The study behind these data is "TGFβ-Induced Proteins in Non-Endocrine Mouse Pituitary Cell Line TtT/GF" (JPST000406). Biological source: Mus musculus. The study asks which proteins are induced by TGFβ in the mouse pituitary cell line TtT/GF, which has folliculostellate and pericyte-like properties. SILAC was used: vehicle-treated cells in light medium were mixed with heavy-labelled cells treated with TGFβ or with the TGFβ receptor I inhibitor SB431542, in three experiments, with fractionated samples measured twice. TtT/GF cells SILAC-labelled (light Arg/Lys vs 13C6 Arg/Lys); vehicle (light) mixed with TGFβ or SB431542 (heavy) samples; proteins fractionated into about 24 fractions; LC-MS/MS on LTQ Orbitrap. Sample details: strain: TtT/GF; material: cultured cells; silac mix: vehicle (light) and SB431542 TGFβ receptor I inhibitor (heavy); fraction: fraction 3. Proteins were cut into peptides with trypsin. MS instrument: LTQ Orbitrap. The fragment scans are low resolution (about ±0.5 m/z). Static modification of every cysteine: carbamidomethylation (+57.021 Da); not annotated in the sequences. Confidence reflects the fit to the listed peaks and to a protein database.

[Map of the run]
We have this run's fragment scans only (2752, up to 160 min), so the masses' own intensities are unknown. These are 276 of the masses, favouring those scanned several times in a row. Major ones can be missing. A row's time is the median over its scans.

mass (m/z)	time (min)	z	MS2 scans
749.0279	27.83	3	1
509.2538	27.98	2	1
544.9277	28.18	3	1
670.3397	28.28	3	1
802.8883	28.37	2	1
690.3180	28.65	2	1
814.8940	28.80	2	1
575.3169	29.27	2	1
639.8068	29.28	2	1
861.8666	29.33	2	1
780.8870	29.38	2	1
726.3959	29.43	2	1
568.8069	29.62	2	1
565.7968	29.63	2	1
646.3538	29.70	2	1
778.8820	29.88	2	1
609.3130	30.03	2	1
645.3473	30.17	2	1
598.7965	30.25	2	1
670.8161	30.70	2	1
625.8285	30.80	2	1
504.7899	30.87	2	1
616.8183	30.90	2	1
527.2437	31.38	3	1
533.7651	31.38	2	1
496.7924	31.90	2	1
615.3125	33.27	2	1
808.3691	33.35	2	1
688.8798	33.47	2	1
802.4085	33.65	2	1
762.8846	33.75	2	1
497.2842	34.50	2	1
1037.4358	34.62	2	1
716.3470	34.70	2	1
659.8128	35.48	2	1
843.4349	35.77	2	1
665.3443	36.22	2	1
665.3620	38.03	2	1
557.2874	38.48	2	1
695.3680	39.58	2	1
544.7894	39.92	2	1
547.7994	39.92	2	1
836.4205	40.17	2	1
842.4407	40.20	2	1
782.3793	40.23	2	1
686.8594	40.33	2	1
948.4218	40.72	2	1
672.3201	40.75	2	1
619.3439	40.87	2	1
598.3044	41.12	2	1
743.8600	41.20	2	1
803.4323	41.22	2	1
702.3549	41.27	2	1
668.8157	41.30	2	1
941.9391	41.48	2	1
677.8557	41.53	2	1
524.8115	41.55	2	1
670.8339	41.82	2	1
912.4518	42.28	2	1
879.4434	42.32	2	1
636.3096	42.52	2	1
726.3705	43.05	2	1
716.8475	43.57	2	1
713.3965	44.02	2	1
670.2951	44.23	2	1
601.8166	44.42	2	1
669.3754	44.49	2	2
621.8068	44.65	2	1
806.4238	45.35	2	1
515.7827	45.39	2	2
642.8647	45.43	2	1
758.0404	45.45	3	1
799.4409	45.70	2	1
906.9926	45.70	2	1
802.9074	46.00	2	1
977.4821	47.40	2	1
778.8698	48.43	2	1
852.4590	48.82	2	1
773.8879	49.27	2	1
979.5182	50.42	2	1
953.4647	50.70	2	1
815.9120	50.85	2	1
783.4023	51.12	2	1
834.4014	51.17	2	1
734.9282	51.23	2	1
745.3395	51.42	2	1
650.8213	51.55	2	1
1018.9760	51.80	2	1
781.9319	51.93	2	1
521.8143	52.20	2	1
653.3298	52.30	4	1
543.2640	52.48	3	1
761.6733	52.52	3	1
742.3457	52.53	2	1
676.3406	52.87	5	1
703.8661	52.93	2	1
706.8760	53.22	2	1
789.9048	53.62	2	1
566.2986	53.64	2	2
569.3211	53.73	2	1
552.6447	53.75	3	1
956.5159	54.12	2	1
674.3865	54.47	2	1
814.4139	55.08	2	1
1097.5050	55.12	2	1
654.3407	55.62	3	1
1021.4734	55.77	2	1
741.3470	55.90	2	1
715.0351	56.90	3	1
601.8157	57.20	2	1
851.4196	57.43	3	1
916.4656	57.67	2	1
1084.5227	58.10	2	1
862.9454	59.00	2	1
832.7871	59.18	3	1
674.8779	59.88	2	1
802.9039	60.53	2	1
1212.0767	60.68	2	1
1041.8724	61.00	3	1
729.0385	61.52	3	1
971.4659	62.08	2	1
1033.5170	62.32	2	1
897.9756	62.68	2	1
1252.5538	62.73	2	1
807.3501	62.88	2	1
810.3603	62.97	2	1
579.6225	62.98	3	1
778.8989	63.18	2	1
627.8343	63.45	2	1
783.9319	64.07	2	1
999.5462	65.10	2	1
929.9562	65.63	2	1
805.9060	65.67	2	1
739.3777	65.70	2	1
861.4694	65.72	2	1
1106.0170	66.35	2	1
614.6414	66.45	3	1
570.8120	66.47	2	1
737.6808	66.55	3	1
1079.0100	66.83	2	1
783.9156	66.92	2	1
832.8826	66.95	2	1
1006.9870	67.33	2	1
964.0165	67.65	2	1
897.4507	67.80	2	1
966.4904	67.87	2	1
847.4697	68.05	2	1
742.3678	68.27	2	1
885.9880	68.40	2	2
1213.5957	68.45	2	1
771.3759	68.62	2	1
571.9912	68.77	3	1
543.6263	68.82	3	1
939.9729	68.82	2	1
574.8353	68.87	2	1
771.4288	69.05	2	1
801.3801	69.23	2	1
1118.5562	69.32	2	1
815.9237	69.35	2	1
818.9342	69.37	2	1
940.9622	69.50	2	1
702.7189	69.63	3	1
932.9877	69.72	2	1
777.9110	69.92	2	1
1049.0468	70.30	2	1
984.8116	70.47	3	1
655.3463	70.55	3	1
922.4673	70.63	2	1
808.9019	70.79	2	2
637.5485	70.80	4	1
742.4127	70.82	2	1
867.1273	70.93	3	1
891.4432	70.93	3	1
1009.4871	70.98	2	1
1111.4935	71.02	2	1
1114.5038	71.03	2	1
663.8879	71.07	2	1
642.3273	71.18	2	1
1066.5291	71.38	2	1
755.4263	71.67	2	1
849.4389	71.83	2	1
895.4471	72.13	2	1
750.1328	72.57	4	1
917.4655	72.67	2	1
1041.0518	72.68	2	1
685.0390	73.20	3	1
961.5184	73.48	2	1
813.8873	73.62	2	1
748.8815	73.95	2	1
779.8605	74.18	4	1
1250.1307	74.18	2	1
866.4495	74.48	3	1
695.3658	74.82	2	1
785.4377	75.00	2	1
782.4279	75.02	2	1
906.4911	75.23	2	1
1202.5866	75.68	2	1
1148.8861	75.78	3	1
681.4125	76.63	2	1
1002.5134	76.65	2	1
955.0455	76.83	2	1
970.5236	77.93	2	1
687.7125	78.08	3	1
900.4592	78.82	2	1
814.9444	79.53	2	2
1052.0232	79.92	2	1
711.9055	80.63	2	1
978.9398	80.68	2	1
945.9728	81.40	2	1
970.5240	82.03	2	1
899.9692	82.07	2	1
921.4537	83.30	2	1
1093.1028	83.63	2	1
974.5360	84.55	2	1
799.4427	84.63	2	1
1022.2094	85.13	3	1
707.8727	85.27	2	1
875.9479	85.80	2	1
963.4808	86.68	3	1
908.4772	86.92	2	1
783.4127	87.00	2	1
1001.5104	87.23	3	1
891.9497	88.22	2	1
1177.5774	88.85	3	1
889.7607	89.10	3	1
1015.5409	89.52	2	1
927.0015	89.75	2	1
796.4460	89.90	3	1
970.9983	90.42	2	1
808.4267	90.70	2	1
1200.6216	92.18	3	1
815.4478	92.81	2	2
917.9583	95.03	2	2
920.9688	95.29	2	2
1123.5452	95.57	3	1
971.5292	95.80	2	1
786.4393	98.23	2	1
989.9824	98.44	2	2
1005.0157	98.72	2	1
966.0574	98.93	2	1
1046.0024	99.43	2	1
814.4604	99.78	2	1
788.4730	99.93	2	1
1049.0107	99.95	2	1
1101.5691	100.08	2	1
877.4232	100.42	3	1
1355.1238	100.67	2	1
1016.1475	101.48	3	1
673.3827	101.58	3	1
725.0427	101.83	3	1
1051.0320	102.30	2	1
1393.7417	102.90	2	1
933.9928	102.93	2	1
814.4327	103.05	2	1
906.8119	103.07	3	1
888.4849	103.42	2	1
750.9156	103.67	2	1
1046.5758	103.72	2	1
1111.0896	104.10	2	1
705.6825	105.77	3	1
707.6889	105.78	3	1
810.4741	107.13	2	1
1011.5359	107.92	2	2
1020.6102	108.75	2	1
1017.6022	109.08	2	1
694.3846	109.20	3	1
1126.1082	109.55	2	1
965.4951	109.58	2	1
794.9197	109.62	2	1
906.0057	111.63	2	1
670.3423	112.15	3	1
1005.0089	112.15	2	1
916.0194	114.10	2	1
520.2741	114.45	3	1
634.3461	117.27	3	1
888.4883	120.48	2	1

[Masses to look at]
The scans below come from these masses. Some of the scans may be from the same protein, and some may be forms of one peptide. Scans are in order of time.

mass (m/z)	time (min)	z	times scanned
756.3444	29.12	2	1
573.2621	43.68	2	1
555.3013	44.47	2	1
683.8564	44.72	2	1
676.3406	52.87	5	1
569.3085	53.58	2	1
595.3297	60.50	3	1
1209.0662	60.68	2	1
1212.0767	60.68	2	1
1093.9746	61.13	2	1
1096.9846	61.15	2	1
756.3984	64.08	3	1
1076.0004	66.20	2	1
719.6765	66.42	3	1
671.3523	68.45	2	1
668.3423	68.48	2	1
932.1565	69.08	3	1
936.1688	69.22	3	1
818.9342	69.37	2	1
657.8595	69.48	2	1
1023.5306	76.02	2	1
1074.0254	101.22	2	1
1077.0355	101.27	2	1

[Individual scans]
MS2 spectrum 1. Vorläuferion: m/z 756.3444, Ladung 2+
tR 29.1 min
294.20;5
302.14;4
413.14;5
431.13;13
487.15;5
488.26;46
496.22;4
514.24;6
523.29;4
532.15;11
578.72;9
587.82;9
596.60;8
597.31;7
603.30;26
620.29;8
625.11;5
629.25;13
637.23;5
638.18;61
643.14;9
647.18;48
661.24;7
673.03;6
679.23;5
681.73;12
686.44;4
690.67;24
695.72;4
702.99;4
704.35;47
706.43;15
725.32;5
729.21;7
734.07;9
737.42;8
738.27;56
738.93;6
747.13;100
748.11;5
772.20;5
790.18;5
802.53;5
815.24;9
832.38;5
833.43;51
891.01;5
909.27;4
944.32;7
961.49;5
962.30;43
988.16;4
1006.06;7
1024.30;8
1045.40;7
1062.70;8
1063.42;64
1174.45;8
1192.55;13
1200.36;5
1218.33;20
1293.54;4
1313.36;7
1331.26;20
Hits: {"MSTETEETDGHLR(+6)": "secure, 99%"}
Protein: Ubiquitin carboxyl-terminal hydrolase 15 (Usp15, Q8R5H1)
Labelled peaks: 294.20 y2, 302.14 b3-H2O, 413.14 y3-H2O, 431.13 y3 or b4-H2O, 488.26 y4, 532.15 b5-H2O, 587.82 y10-H2O++, 596.60 y10++, 603.30 y5, 647.18 y11++, 661.24 b6-H2O, 679.23 b6, 681.73 y12-H2O++, 686.44 y6-H2O, 690.67 y12++, 704.35 y6, 747.13 precursor-H2O++, 790.18 b7-H2O, 815.24 y7-H2O, 833.43 y7, 909.27 b8, 944.32 y8-H2O, 962.30 y8, 1024.30 b9, 1045.40 y9-H2O, 1063.42 y9, 1174.45 y10-H2O, 1192.55 y10, 1200.36 b11-H2O, 1218.33 b11, 1293.54 y11, 1313.36 b12-H2O, 1331.26 b12

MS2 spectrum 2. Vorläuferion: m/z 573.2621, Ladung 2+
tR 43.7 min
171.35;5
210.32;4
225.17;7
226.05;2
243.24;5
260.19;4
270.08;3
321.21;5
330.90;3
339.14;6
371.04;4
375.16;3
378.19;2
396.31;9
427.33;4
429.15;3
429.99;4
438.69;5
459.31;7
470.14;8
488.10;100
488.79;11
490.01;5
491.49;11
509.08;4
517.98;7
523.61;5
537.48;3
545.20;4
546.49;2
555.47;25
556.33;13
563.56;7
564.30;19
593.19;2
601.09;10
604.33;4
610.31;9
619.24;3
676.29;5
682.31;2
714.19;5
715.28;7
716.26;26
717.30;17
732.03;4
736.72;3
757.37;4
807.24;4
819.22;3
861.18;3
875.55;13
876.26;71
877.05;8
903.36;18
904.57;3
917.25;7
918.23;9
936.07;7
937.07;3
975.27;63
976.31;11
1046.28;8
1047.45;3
Hits: {"VAVCDMMEGK(+6)": "secure, 99%"}
Protein: Ubiquitin-conjugating enzyme E2 Z (Ube2z, Q3UE37)
Labelled peaks: 270.08 b3, 339.14 y3, 438.69 y7++, 470.14 y4, 488.10 y8++, 523.61 y9++, 545.20 b5, 564.30 precursor-H2O++, 601.09 y5, 676.29 b6, 716.26 y6, 807.24 b7, 876.26 y7, 918.23 b8-H2O, 975.27 y8, 976.31 y8 isotope, 1046.28 y9, 1047.45 y9 isotope

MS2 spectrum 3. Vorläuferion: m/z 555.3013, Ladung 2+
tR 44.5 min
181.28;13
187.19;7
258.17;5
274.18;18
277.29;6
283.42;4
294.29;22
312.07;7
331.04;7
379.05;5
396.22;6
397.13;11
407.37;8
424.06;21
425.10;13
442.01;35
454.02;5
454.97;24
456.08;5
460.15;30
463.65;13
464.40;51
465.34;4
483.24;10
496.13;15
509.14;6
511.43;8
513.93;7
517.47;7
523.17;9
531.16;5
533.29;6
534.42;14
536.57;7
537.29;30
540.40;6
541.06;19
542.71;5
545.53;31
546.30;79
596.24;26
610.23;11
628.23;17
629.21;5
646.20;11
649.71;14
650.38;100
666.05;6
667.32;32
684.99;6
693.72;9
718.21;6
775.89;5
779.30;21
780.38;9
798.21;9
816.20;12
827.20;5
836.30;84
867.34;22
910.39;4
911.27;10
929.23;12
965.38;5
Hits: {"SGEGEVSGLLR(+6)": "secure, 99%"}
Protein: Transcription intermediary factor 1-beta (Trim28, Q62318)
Labelled peaks: 181.28 y1, 274.18 b3, 277.29 y2-NH3, 294.29 y2, 331.04 b4, 407.37 y3, 442.01 b5-H2O, 460.15 b5, 464.40 y4, 465.34 y4 isotope, 483.24 y9++, 533.29 y5-H2O, 541.06 b6-H2O, 546.30 precursor-H2O++, 628.23 b7-H2O, 629.21 b7-H2O isotope, 646.20 b7, 650.38 y6, 779.30 y7, 780.38 y7 isotope, 798.21 b9-H2O, 816.20 b9, 836.30 y8, 965.38 y9

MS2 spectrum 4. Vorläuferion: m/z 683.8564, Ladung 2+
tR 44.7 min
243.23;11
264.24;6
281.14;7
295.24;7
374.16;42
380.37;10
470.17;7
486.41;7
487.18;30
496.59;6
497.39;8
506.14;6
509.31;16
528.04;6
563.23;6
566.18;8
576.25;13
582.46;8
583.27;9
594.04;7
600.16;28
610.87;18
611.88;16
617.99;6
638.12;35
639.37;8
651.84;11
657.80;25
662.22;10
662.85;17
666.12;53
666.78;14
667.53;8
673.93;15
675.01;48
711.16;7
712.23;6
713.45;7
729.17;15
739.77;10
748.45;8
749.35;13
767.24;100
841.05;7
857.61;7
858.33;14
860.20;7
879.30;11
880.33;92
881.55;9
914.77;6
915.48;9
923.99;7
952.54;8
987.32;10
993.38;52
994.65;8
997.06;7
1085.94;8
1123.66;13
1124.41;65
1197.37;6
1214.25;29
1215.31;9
Hits: {"NQMLIEEEVQK(+6)": "secure, 99%"}
Protein: Ubiquitin carboxyl-terminal hydrolase isozyme L5 (Uchl5, Q9WUP7)
Labelled peaks: 281.14 y2, 374.16 b3, 380.37 y3, 470.17 b4-NH3, 487.18 b4, 497.39 y8++, 509.31 y4, 583.27 b5-NH3, 600.16 b5, 638.12 y5, 675.01 precursor-H2O++, 711.16 b6-H2O, 729.17 b6, 767.24 y6, 858.33 b7, 880.33 y7, 987.32 b8, 993.38 y8, 1124.41 y9, 1197.37 b10-NH3, 1214.25 b10, 1215.31 b10 isotope

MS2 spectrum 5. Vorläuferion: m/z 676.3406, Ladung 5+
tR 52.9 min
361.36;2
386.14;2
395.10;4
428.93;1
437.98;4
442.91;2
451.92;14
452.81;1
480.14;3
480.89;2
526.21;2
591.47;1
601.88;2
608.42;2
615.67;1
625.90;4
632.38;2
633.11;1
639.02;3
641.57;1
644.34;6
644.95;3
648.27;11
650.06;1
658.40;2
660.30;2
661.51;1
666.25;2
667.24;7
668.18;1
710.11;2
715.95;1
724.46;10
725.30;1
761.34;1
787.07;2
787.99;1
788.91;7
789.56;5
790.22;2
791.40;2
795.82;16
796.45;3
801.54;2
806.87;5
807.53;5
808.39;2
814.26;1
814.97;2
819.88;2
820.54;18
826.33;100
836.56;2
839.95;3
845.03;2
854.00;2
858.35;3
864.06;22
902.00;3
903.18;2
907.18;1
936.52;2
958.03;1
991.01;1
Hits: {"VVR(+6)PDSELGER(+6)PPEDNQSFQYDHEAFLGK(+6)": "probable, 90%"}
Protein: Reticulocalbin-1 (Rcn1, Q05186)
Labelled peaks: 361.36 b3, 451.92 b8++, 625.90 b11++, 660.30 b6, 724.46 y12++, 807.53 y7, 808.39 y7 isotope, 820.54 y21-NH3+++ or y21-H2O+++, 826.33 y21+++, 864.06 y22+++, 902.00 b16++

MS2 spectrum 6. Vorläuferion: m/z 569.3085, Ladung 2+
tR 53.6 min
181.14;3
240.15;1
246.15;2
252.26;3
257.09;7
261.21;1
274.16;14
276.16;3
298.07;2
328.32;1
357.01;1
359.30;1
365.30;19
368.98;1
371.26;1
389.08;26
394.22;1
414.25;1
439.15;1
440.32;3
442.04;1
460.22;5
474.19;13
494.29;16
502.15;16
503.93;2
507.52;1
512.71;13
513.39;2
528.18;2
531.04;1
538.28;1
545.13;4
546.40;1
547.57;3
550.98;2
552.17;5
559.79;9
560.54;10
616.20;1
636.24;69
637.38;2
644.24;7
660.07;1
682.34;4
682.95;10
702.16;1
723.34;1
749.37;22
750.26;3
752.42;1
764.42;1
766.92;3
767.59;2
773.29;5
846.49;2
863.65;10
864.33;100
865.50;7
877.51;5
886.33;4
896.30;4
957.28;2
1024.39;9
Hits: {"ICDIAAELAR(+6)": "secure, 99%"}
Protein: Importin-5 (Ipo5, Q8BKC5)
Labelled peaks: 181.14 y1, 252.26 y2, 274.16 b2 or y5-H2O++, 365.30 y3, 389.08 b3, 474.19 a4, 494.29 y4, 502.15 b4, 512.71 y9++, 545.13 a5, 560.54 precursor-H2O++, 636.24 y6, 637.38 y6 isotope, 644.24 b6, 749.37 y7, 750.26 y7 isotope, 773.29 b7, 864.33 y8, 865.50 y8 isotope, 886.33 b8, 957.28 b9, 1024.39 y9

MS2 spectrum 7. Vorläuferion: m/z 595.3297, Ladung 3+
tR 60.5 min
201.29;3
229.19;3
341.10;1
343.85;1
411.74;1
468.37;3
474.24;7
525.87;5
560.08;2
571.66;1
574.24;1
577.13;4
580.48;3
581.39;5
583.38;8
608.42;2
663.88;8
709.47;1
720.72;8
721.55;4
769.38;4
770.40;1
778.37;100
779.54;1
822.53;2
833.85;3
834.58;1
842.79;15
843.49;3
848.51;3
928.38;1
Hits: {"VEDNFEDIITK(+6)PPVR(+6)": "secure, 99%"}
Protein: Cytoplasmic dynein 1 light intermediate chain 1 (Dync1li1, Q8R1Q8)
Labelled peaks: 229.19 b2, 468.37 y8++, 474.24 y4, 525.87 y9++, 581.39 y10-H2O++, 608.42 y5, 663.88 y11++, 709.47 y6, 720.72 y12++, 769.38 y13-H2O++, 778.37 y13++, 822.53 y7, 833.85 y14-H2O++, 842.79 y14++

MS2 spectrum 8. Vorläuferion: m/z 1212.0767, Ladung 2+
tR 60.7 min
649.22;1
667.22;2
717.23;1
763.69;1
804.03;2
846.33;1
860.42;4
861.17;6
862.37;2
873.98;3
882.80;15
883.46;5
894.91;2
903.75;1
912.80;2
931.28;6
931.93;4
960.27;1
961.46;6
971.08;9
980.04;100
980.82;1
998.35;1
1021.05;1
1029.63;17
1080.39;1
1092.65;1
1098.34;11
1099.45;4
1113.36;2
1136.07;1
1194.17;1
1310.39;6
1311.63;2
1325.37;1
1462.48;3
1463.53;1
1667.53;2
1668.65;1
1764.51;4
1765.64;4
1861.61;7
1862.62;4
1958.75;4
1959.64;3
Hits: {"SYDVPPPPMEPDHPFYSNISK(+6)": "secure, 99%"}
Protein: Phosphoglycerate mutase 1 (Pgam1, Q9DBJ1)
Labelled peaks: 717.23 y6, 882.80 y15++, 931.28 y16++, 961.46 y8, 971.08 y17-H2O++, 980.04 y17++, 1029.63 y18++, 1098.34 y9, 1099.45 y9 isotope, 1113.36 b10, 1310.39 y11, 1325.37 b12, 1462.48 b13, 1463.53 b13 isotope, 1764.51 y15, 1765.64 y15 isotope, 1861.61 y16, 1862.62 y16 isotope, 1958.75 y17, 1959.64 y17 isotope

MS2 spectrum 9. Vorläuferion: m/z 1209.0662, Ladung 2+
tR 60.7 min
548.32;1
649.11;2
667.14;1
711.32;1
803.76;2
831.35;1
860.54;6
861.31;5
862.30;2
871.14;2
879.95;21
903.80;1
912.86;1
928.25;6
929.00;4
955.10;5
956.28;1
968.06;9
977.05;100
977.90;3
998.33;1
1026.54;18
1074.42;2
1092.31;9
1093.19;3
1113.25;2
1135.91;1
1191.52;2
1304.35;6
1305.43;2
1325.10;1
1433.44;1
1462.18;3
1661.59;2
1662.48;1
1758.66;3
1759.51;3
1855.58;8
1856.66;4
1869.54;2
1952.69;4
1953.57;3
Compared with scan 8, this peptide measures about 6.02 Da lighter. Recurring here: that scan's b10 and b13. Shifted by that mass, divided by the ion's charge: scan 8's y8 to 955.10, y9 to 1092.31, y11 to 1304.35, y15 to 1758.66, y15++ to 879.95.
Hits: {"SYDVPPPPMEPDHPFYSNISK": "secure, 99%"}
Protein: Phosphoglycerate mutase 1 (Pgam1, Q9DBJ1)
Labelled peaks: 879.95 y15++, 928.25 y16++, 955.10 y8, 968.06 y17-H2O++, 977.05 y17++, 1026.54 y18++, 1092.31 y9, 1093.19 y9 isotope, 1113.25 b10, 1304.35 y11, 1305.43 y11 isotope, 1462.18 b13, 1661.59 y14, 1662.48 y14 isotope, 1758.66 y15, 1759.51 y15 isotope, 1855.58 y16, 1856.66 y16 isotope, 1869.54 b16, 1952.69 y17, 1953.57 y17 isotope

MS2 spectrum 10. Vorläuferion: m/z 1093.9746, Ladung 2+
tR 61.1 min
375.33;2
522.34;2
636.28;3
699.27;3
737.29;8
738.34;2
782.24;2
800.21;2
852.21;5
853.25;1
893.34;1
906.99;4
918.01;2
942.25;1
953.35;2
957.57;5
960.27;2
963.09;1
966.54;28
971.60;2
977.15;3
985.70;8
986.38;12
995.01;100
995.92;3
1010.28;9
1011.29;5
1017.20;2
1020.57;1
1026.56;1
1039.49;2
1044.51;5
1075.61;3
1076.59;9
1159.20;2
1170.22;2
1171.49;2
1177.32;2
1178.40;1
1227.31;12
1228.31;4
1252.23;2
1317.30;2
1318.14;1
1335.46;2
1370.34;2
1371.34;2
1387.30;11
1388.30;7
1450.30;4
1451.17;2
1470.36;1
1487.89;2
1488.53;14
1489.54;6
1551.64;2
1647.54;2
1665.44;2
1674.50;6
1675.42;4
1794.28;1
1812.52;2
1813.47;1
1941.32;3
Hits: {"VVGPCWTCGCGTDTNFEVK": "secure, 99%"}
Protein: Phospholipid scramblase 3 (Plscr3, Q9JIZ9)
Labelled peaks: 522.34 y4, 636.28 y5, 699.27 b6, 737.29 y6, 738.34 y6 isotope, 782.24 b7-H2O, 800.21 b7, 852.21 y7, 853.25 y7 isotope, 960.27 b8, 966.54 y16++, 985.70 y17-H2O++, 995.01 y17++, 1010.28 y9, 1011.29 y9 isotope, 1044.51 y18++, 1159.20 b10-H2O, 1170.22 y10, 1177.32 b10, 1178.40 b10 isotope, 1227.31 y11, 1228.31 y11 isotope, 1370.34 y12-NH3, 1371.34 y12-NH3 isotope, 1387.30 y12, 1388.30 y12 isotope, 1450.30 b13, 1451.17 b13 isotope, 1488.53 y13, 1489.54 y13 isotope, 1647.54 b15-H2O, 1665.44 b15, 1674.50 y14, 1675.42 y14 isotope, 1812.52 b16, 1813.47 b16 isotope

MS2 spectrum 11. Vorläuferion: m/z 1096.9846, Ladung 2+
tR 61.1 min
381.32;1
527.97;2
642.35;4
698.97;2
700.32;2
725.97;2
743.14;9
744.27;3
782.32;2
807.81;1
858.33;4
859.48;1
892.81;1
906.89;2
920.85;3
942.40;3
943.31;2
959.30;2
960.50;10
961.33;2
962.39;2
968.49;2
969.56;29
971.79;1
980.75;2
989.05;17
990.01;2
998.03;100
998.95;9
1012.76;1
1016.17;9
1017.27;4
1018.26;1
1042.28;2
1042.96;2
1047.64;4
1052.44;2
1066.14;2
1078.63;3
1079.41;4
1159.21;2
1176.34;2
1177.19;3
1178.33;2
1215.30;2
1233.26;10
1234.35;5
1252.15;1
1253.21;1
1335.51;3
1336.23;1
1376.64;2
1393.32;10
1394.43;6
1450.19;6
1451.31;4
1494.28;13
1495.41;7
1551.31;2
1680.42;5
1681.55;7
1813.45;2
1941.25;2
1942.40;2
Against scan 10, this peptide measures about 6.02 Da heavier. Recurring here: scan 10's b6, b10 and b13. Moved by the same mass: scan 10's y5 to 642.35, y6 to 743.14, y7 to 858.33, y9 to 1016.17, y11 to 1233.26.
Hits: {"VVGPCWTCGCGTDTNFEVK(+6)": "secure, 99%"}
Protein: Phospholipid scramblase 3 (Plscr3, Q9JIZ9)
Labelled peaks: 642.35 y5, 698.97 b6, 743.14 y6, 744.27 y6 isotope, 858.33 y7, 859.48 y7 isotope, 920.85 y15++, 959.30 y8, 960.50 y16-H2O++ or b8, 969.56 y16++, 989.05 y17-H2O++ or a9, 998.03 y17++, 1016.17 y9, 1177.19 b10, 1178.33 b10 isotope, 1233.26 y11, 1335.51 b12, 1393.32 y12, 1394.43 y12 isotope, 1450.19 b13, 1451.31 b13 isotope, 1494.28 y13, 1495.41 y13 isotope, 1551.31 b14, 1680.42 y14

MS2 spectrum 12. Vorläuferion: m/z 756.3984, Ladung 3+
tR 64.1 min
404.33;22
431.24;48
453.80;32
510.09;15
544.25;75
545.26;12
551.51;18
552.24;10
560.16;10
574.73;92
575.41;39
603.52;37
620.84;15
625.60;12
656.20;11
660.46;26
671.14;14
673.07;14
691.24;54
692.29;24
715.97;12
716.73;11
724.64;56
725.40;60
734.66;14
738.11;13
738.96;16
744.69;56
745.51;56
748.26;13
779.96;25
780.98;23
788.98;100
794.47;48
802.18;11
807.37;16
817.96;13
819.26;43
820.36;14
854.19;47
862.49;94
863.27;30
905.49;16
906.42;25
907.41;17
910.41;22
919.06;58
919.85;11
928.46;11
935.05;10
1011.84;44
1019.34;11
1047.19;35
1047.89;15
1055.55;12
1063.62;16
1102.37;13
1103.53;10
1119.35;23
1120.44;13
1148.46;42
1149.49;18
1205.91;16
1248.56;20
Hits: {"K(+6)DGFYR(+6)QVNQISGAHNTADK(+6)": "uncertain, 50%", "something unlisted": "uncertain, 50%"}
Protein: Denticleless protein homolog (Dtl, Q3TLR7), if the peptide is right
Labelled peaks: 510.09 y10++, 574.73 y11++, 691.24 y6, 692.29 y6 isotope, 715.97 b12-H2O++, 724.64 b12++, 744.69 y14++, 779.96 b14-H2O++, 788.98 b14++, 802.18 y8-NH3, 819.26 y8, 820.36 y8 isotope, 905.49 b16-H2O++, 906.42 y9, 1019.34 y10, 1248.56 b10

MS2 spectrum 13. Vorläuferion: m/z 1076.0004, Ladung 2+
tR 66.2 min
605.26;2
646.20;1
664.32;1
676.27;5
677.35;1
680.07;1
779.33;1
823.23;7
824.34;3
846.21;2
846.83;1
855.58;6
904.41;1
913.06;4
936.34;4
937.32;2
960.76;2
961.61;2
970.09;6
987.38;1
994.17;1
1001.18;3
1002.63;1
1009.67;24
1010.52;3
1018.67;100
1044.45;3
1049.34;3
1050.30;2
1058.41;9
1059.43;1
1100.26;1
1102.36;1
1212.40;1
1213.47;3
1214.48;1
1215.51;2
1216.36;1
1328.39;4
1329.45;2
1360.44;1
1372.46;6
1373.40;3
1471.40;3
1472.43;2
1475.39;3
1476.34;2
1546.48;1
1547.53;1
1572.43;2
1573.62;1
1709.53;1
Hits: {"DPNDHTVCYLLFANQSEK": "secure, 99%"}
Protein: NADH-cytochrome b5 reductase 3 (Cyb5r3, Q9DCN2)
Labelled peaks: 605.26 y5, 676.27 y6, 677.35 y6 isotope, 823.23 y7, 824.34 y7 isotope, 855.58 y14++, 913.06 y15++, 936.34 y8, 937.32 y8 isotope, 970.09 y16++, 1009.67 y17-H2O++, 1018.67 y17++, 1049.34 y9, 1050.30 y9 isotope, 1215.51 b10, 1216.36 b10 isotope, 1328.39 b11, 1329.45 b11 isotope, 1372.46 y11, 1373.40 y11 isotope, 1471.40 y12, 1472.43 y12 isotope, 1475.39 b12, 1476.34 b12 isotope, 1572.43 y13, 1573.62 y13 isotope

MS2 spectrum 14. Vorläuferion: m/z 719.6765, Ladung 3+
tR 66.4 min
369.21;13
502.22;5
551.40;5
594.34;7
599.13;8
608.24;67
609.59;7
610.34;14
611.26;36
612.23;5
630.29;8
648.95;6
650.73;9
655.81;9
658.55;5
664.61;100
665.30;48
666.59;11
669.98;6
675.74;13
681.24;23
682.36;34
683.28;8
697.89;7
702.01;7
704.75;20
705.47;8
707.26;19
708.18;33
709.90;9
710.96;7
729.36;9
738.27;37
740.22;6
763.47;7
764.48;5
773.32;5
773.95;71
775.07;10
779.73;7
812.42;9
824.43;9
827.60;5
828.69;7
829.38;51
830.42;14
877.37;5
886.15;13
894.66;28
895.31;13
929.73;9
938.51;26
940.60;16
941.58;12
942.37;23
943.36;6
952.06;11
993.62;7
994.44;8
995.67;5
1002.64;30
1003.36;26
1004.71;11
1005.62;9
Compared with scan 13, this peptide measures about 6.02 Da heavier. Moved by the same mass: that scan's y5 to 611.26, y6 to 682.36, y7 to 829.38, y8 to 942.37.
Hits: {"DPNDHTVCYLLFANQSEK(+6)": "secure, 99%"}
Protein: NADH-cytochrome b5 reductase 3 (Cyb5r3, Q9DCN2)
Labelled peaks: 369.21 y3, 594.34 y5-NH3, 608.24 b10++, 611.26 y5, 612.23 y5 isotope, 655.81 b11-H2O++, 664.61 b11++, 682.36 y6, 683.28 y6 isotope, 729.36 b12-H2O++, 738.27 b12++, 773.95 b13++, 829.38 y7, 830.42 y7 isotope, 938.51 b16++, 942.37 y8, 943.36 y8 isotope

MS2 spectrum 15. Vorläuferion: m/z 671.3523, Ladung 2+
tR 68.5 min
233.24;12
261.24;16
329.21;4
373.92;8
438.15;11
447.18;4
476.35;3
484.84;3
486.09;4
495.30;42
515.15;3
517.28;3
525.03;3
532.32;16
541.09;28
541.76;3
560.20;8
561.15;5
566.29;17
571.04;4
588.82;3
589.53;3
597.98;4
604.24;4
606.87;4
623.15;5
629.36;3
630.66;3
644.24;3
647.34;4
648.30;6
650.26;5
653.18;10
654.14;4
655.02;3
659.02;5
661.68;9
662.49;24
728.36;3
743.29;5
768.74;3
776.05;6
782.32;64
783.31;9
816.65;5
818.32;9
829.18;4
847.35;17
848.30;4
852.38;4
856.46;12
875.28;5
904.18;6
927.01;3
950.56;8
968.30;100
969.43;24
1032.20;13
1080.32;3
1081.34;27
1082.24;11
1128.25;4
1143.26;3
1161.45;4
Hits: {"FLIWDTAGQER(+6)": "secure, 99%"}
Protein: Ras-related protein Rab-31 (Rab31, Q921E2) (or a close relative)
Labelled peaks: 233.24 a2, 261.24 b2, 438.15 y3, 495.30 y4, 532.32 a4 or y9-H2O++, 541.09 y9++, 560.20 b4, 566.29 y5, 650.26 y6-NH3, 662.49 precursor-H2O++, 782.32 y7, 783.31 y7 isotope, 829.18 b7-H2O, 847.35 b7, 848.30 b7 isotope, 968.30 y8, 969.43 y8 isotope, 1032.20 b9, 1081.34 y9, 1082.24 y9 isotope, 1161.45 b10

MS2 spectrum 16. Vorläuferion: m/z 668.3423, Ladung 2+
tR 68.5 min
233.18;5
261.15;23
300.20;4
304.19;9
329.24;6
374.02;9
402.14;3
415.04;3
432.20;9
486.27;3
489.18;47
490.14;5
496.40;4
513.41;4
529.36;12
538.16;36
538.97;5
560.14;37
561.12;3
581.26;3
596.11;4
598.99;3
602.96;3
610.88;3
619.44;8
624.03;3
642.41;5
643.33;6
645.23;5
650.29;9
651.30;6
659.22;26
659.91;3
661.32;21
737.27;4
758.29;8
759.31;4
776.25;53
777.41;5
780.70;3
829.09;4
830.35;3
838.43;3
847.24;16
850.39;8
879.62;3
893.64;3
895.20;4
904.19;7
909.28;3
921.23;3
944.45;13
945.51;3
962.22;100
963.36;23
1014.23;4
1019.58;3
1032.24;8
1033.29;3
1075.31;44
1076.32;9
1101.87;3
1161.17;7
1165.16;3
Relative to scan 15, the neutral mass is about 6.02 Da lighter. Shared peaks include scan 15's b2, b7 and b9. Shifted by that mass, divided by the ion's charge: scan 15's y3 to 432.20, y4 to 489.18, y8 to 962.22, y9 to 1075.31, y9++ to 538.16.
Hits: {"FLIWDTAGQER": "secure, 99%"}
Protein: Ras-related protein Rab-31 (Rab31, Q921E2) (or a close relative)
Labelled peaks: 261.15 b2, 304.19 y2, 374.02 b3, 415.04 y3-NH3, 432.20 y3, 489.18 y4, 490.14 y4 isotope, 529.36 y9-H2O++, 538.16 y9++, 560.14 y5 or b4, 659.22 precursor-H2O++, 661.32 y6, 758.29 b6-H2O or y7-H2O, 776.25 y7 or b6, 847.24 b7, 904.19 b8, 962.22 y8, 963.36 y8 isotope, 1014.23 b9-H2O, 1032.24 b9, 1033.29 b9 isotope, 1075.31 y9, 1076.32 y9 isotope

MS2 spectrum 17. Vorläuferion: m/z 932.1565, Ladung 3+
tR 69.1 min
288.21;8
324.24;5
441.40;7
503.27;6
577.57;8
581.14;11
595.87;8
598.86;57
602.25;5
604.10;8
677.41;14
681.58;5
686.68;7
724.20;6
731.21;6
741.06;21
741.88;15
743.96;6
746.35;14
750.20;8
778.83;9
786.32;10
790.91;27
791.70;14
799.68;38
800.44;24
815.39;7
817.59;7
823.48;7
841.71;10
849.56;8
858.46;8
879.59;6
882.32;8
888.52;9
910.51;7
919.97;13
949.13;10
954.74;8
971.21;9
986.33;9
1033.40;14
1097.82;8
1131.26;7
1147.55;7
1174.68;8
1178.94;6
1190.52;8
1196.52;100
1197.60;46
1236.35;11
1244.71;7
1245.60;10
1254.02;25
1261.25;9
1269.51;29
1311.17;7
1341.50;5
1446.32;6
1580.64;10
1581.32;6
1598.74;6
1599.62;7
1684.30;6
Hits: {"EQPEKEPELQQYVPQLQNNTILR": "secure, 99%"}
Protein: Eukaryotic translation initiation factor 3 subunit A (Eif3a, P23116)
Labelled peaks: 288.21 y2, 598.86 y10++, 724.20 b6-NH3, 741.06 b6, 750.20 b12++, 790.91 b13-H2O++, 799.68 b13++, 858.46 y7 or y14++, 949.13 b8-H2O, 971.21 y8, 1033.40 b17++, 1196.52 y10, 1245.60 b21-NH3++ or b21-H2O++, 1254.02 b21++, 1269.51 y21++, 1580.64 b13-H2O, 1598.74 b13

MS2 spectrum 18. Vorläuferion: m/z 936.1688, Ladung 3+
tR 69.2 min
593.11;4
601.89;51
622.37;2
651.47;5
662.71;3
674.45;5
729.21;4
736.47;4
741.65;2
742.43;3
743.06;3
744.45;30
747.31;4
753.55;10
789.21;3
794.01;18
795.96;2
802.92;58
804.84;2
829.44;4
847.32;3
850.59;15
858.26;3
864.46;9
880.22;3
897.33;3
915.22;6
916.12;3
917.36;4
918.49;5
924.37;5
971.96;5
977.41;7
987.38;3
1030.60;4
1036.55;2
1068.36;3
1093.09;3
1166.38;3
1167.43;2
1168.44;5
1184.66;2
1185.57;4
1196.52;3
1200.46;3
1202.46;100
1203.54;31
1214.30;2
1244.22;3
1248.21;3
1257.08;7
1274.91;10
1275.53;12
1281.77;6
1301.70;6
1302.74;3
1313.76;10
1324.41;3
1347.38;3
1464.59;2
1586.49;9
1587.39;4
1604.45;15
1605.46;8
Hits: {"EQPEK(+6)EPELQQYVPQLQNNTILR(+6)": "secure, 99%"}
Protein: Eukaryotic translation initiation factor 3 subunit A (Eif3a, P23116)
Labelled peaks: 601.89 y10++, 622.37 y5, 651.47 y11++, 729.21 b6-H2O, 736.47 y6, 744.45 b12-H2O++, 747.31 b6, 753.55 b12++, 794.01 b13-H2O++, 802.92 b13++, 847.32 y7-NH3, 850.59 y21+++, 864.46 y7, 917.36 y15++, 971.96 b16++, 977.41 y8, 1030.60 y17++, 1068.36 b9-H2O, 1093.09 b18++, 1185.57 y10-NH3, 1196.52 b10-H2O, 1200.46 b20++, 1202.46 y10, 1203.54 y10 isotope, 1257.08 b21++, 1275.53 y21++, 1301.70 y11, 1302.74 y11 isotope, 1313.76 b22++, 1464.59 y12, 1586.49 b13-H2O, 1587.39 b13-H2O isotope, 1604.45 b13, 1605.46 b13 isotope

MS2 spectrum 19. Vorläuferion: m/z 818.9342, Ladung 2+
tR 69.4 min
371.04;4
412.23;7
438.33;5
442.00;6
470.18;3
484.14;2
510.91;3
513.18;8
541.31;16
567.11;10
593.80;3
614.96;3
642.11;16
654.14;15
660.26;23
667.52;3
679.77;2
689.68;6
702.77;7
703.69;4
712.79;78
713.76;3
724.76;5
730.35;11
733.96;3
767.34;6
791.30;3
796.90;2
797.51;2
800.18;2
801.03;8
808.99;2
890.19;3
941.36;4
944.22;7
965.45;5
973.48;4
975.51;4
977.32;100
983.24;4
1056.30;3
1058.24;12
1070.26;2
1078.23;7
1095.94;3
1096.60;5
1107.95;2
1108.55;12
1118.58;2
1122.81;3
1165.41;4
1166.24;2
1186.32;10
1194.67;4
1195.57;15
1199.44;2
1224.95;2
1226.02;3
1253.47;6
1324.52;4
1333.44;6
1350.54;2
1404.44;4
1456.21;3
Hits: {"VAAAESMPLLLECAR(+6)": "secure, 99%"}
Protein: Importin-5 (Ipo5, Q8BKC5)
Labelled peaks: 412.23 y3, 541.31 y4, 642.11 b7-H2O, 654.14 y5, 660.26 b7, 733.96 y13++, 767.34 y6, 965.45 b10-H2O, 977.32 y8, 1096.60 b11, 1108.55 y9, 1195.57 y10, 1324.52 y11

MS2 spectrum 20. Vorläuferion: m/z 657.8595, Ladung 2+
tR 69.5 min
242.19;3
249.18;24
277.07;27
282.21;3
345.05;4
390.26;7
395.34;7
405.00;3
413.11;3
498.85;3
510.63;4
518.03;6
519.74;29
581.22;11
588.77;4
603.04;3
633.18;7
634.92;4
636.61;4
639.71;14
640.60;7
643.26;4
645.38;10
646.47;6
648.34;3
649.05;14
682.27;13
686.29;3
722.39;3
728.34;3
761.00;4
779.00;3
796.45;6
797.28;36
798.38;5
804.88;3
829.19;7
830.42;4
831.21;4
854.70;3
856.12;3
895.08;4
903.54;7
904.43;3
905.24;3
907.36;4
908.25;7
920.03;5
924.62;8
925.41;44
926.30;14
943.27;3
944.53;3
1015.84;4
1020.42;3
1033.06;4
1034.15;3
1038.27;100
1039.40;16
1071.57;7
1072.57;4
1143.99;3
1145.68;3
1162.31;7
Hits: {"YLLQDTWLEK(+6)": "secure, 99%"}
Protein: ERO1-like protein alpha (Ero1a, Q8R180)
Labelled peaks: 249.18 a2, 277.07 b2, 282.21 y2, 519.74 y8++, 581.22 y4, 633.18 b5, 649.05 precursor-H2O++, 682.27 y5, 797.28 y6, 798.38 y6 isotope, 907.36 y7-H2O, 925.41 y7, 926.30 y7 isotope, 1020.42 y8-H2O, 1038.27 y8, 1039.40 y8 isotope

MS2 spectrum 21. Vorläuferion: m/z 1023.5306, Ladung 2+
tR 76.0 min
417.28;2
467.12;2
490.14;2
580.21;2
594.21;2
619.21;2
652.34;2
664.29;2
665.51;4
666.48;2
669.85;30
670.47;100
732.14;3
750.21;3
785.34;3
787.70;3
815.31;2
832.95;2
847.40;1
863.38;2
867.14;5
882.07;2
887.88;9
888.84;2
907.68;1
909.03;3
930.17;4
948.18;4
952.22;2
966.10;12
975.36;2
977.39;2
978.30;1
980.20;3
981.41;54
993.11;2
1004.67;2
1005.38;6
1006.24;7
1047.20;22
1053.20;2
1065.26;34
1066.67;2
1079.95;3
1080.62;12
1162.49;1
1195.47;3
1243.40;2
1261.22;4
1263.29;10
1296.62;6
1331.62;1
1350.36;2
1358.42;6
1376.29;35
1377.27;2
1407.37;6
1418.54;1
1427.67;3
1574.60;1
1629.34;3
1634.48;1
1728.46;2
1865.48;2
Hits: {"GVLSDFMTDVPVDPGVVHR(+6)": "secure, 99%"}
Protein: Tumor protein D54 (Tpd52l2, Q9CYZ2)
Labelled peaks: 417.28 y3, 670.47 y6, 732.14 b7-H2O, 750.21 b7, 785.34 y7, 787.70 y14++, 948.18 b9-H2O, 966.10 b9, 981.41 y9, 1047.20 b10-H2O, 1065.26 b10, 1080.62 y10, 1195.47 y11, 1296.62 y12, 1358.42 b13-H2O, 1376.29 b13, 1377.27 b13 isotope, 1427.67 y13

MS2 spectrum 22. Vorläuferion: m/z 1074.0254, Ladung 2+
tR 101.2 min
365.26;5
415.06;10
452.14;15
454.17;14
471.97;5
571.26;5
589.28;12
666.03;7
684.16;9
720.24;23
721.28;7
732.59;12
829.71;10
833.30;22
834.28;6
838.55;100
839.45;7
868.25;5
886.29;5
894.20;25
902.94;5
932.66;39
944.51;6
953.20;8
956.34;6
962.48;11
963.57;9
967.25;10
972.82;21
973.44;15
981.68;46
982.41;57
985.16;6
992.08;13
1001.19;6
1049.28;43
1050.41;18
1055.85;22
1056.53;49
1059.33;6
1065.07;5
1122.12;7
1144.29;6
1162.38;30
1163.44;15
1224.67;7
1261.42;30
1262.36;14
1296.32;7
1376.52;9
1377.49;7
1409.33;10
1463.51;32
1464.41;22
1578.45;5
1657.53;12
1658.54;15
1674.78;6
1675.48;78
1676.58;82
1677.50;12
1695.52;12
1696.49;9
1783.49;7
Hits: {"AIGTEPDSDVLSEIMHSFAK": "secure, 99%"}
Protein: Importin-5 (Ipo5, Q8BKC5)
Labelled peaks: 365.26 y3, 452.14 y4, 454.17 b5-H2O, 471.97 b5, 571.26 y5-H2O, 589.28 y5, 666.03 b7-H2O, 684.16 b7, 720.24 y6, 721.28 y6 isotope, 732.59 y13++, 833.30 y7, 834.28 y7 isotope, 838.55 y15++, 868.25 b9-H2O, 886.29 b9, 902.94 y16++, 953.20 y17++, 962.48 y8, 967.25 b10-H2O, 972.82 y18-H2O++, 982.41 y18++, 985.16 b10, 1049.28 y9, 1050.41 y9 isotope, 1065.07 precursor-H2O++, 1144.29 y10-H2O, 1162.38 y10, 1163.44 y10 isotope, 1261.42 y11, 1262.36 y11 isotope, 1296.32 b13-H2O, 1376.52 y12, 1377.49 y12 isotope, 1409.33 b14-H2O, 1463.51 y13, 1464.41 y13 isotope, 1578.45 y14, 1657.53 y15-H2O, 1658.54 y15-NH3, 1675.48 y15, 1676.58 y15 isotope, 1695.52 b16, 1696.49 b16 isotope

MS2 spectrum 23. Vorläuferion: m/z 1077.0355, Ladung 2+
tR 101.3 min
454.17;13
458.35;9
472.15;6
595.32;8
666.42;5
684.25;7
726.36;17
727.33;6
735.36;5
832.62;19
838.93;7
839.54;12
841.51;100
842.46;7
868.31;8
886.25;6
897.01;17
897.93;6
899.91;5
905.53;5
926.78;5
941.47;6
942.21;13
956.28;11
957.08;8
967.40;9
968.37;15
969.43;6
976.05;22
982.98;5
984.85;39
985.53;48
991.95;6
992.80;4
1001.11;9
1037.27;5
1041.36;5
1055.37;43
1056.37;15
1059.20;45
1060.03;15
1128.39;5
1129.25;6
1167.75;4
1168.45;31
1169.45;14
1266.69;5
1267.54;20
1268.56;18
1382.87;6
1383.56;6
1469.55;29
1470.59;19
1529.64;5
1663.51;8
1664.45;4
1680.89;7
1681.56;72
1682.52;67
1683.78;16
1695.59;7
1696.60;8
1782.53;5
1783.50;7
Against scan 22, the neutral mass is about 6.02 Da heavier. Shared peaks include that scan's b5, b7, b9 and b16. Moved by the same mass: that scan's y4 to 458.35, y5 to 595.32, y6 to 726.36, y8 to 968.37, y9 to 1055.37.
Hits: {"AIGTEPDSDVLSEIMHSFAK(+6)": "secure, 99%"}
Protein: Importin-5 (Ipo5, Q8BKC5)
Labelled peaks: 454.17 b5-H2O, 458.35 y4, 472.15 b5, 595.32 y5, 684.25 b7, 726.36 y6, 727.33 y6 isotope, 735.36 y13++, 839.54 y7 or b16-H2O++, 841.51 y15++, 868.31 b9-H2O, 886.25 b9, 897.01 y16-H2O++, 956.28 y17++ or b18-H2O++, 967.40 b10-H2O, 968.37 y8, 969.43 y8 isotope, 976.05 y18-H2O++, 984.85 y18++, 1001.11 b19++, 1037.27 y9-H2O, 1041.36 y19++, 1055.37 y9, 1056.37 y9 isotope, 1168.45 y10, 1169.45 y10 isotope, 1267.54 y11, 1268.56 y11 isotope, 1469.55 y13, 1470.59 y13 isotope, 1681.56 y15, 1682.52 y15 isotope, 1695.59 b16, 1696.60 b16 isotope, 1782.53 b17, 1783.50 b17 isotope

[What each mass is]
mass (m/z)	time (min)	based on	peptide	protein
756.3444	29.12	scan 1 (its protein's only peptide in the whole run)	MSTETEETDGHLR(+6)	Usp15 (rests on one peptide)
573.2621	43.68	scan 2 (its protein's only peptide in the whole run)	VAVCDMMEGK(+6)	Ube2z (rests on one peptide)
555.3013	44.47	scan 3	SGEGEVSGLLR(+6)	Trim28
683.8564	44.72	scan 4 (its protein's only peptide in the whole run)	NQMLIEEEVQK(+6)	Uchl5 (rests on one peptide)
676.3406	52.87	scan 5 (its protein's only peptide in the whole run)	VVR(+6)PDSELGER(+6)PPEDNQSFQYDHEAFLGK(+6)	Rcn1 (rests on one peptide)
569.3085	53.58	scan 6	ICDIAAELAR(+6)	Ipo5
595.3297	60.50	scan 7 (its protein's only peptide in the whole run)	VEDNFEDIITK(+6)PPVR(+6)	Dync1li1 (rests on one peptide)
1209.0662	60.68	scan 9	SYDVPPPPMEPDHPFYSNISK	Pgam1
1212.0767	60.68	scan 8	SYDVPPPPMEPDHPFYSNISK(+6)	Pgam1
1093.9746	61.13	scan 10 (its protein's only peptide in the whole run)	VVGPCWTCGCGTDTNFEVK	Plscr3 (rests on one peptide)
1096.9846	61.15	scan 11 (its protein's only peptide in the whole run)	VVGPCWTCGCGTDTNFEVK(+6)	Plscr3 (rests on one peptide)
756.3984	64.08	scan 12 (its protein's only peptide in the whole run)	K(+6)DGFYR(+6)QVNQISGAHNTADK(+6) (only a guess)	Dtl, if the peptide is right (rests on one peptide)
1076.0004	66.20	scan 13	DPNDHTVCYLLFANQSEK	Cyb5r3
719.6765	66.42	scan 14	DPNDHTVCYLLFANQSEK(+6)	Cyb5r3
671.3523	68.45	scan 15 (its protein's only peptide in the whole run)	FLIWDTAGQER(+6)	Rab31 (or a close relative) (rests on one peptide)
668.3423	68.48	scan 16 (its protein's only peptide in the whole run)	FLIWDTAGQER	Rab31 (or a close relative) (rests on one peptide)
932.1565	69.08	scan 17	EQPEKEPELQQYVPQLQNNTILR	Eif3a
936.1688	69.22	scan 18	EQPEK(+6)EPELQQYVPQLQNNTILR(+6)	Eif3a
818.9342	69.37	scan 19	VAAAESMPLLLECAR(+6)	Ipo5
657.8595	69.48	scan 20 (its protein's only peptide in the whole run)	YLLQDTWLEK(+6)	Ero1a (rests on one peptide)
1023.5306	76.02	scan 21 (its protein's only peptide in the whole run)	GVLSDFMTDVPVDPGVVHR(+6)	Tpd52l2 (rests on one peptide)
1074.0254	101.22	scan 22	AIGTEPDSDVLSEIMHSFAK	Ipo5
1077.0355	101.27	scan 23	AIGTEPDSDVLSEIMHSFAK(+6)	Ipo5

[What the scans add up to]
- Scans 6, 19, 22 and 23: 3 peptides of Importin-5 (Ipo5, Q8BKC5). These scans cover residues 109-118, 721-735 and 756-775 of its 1097 residues.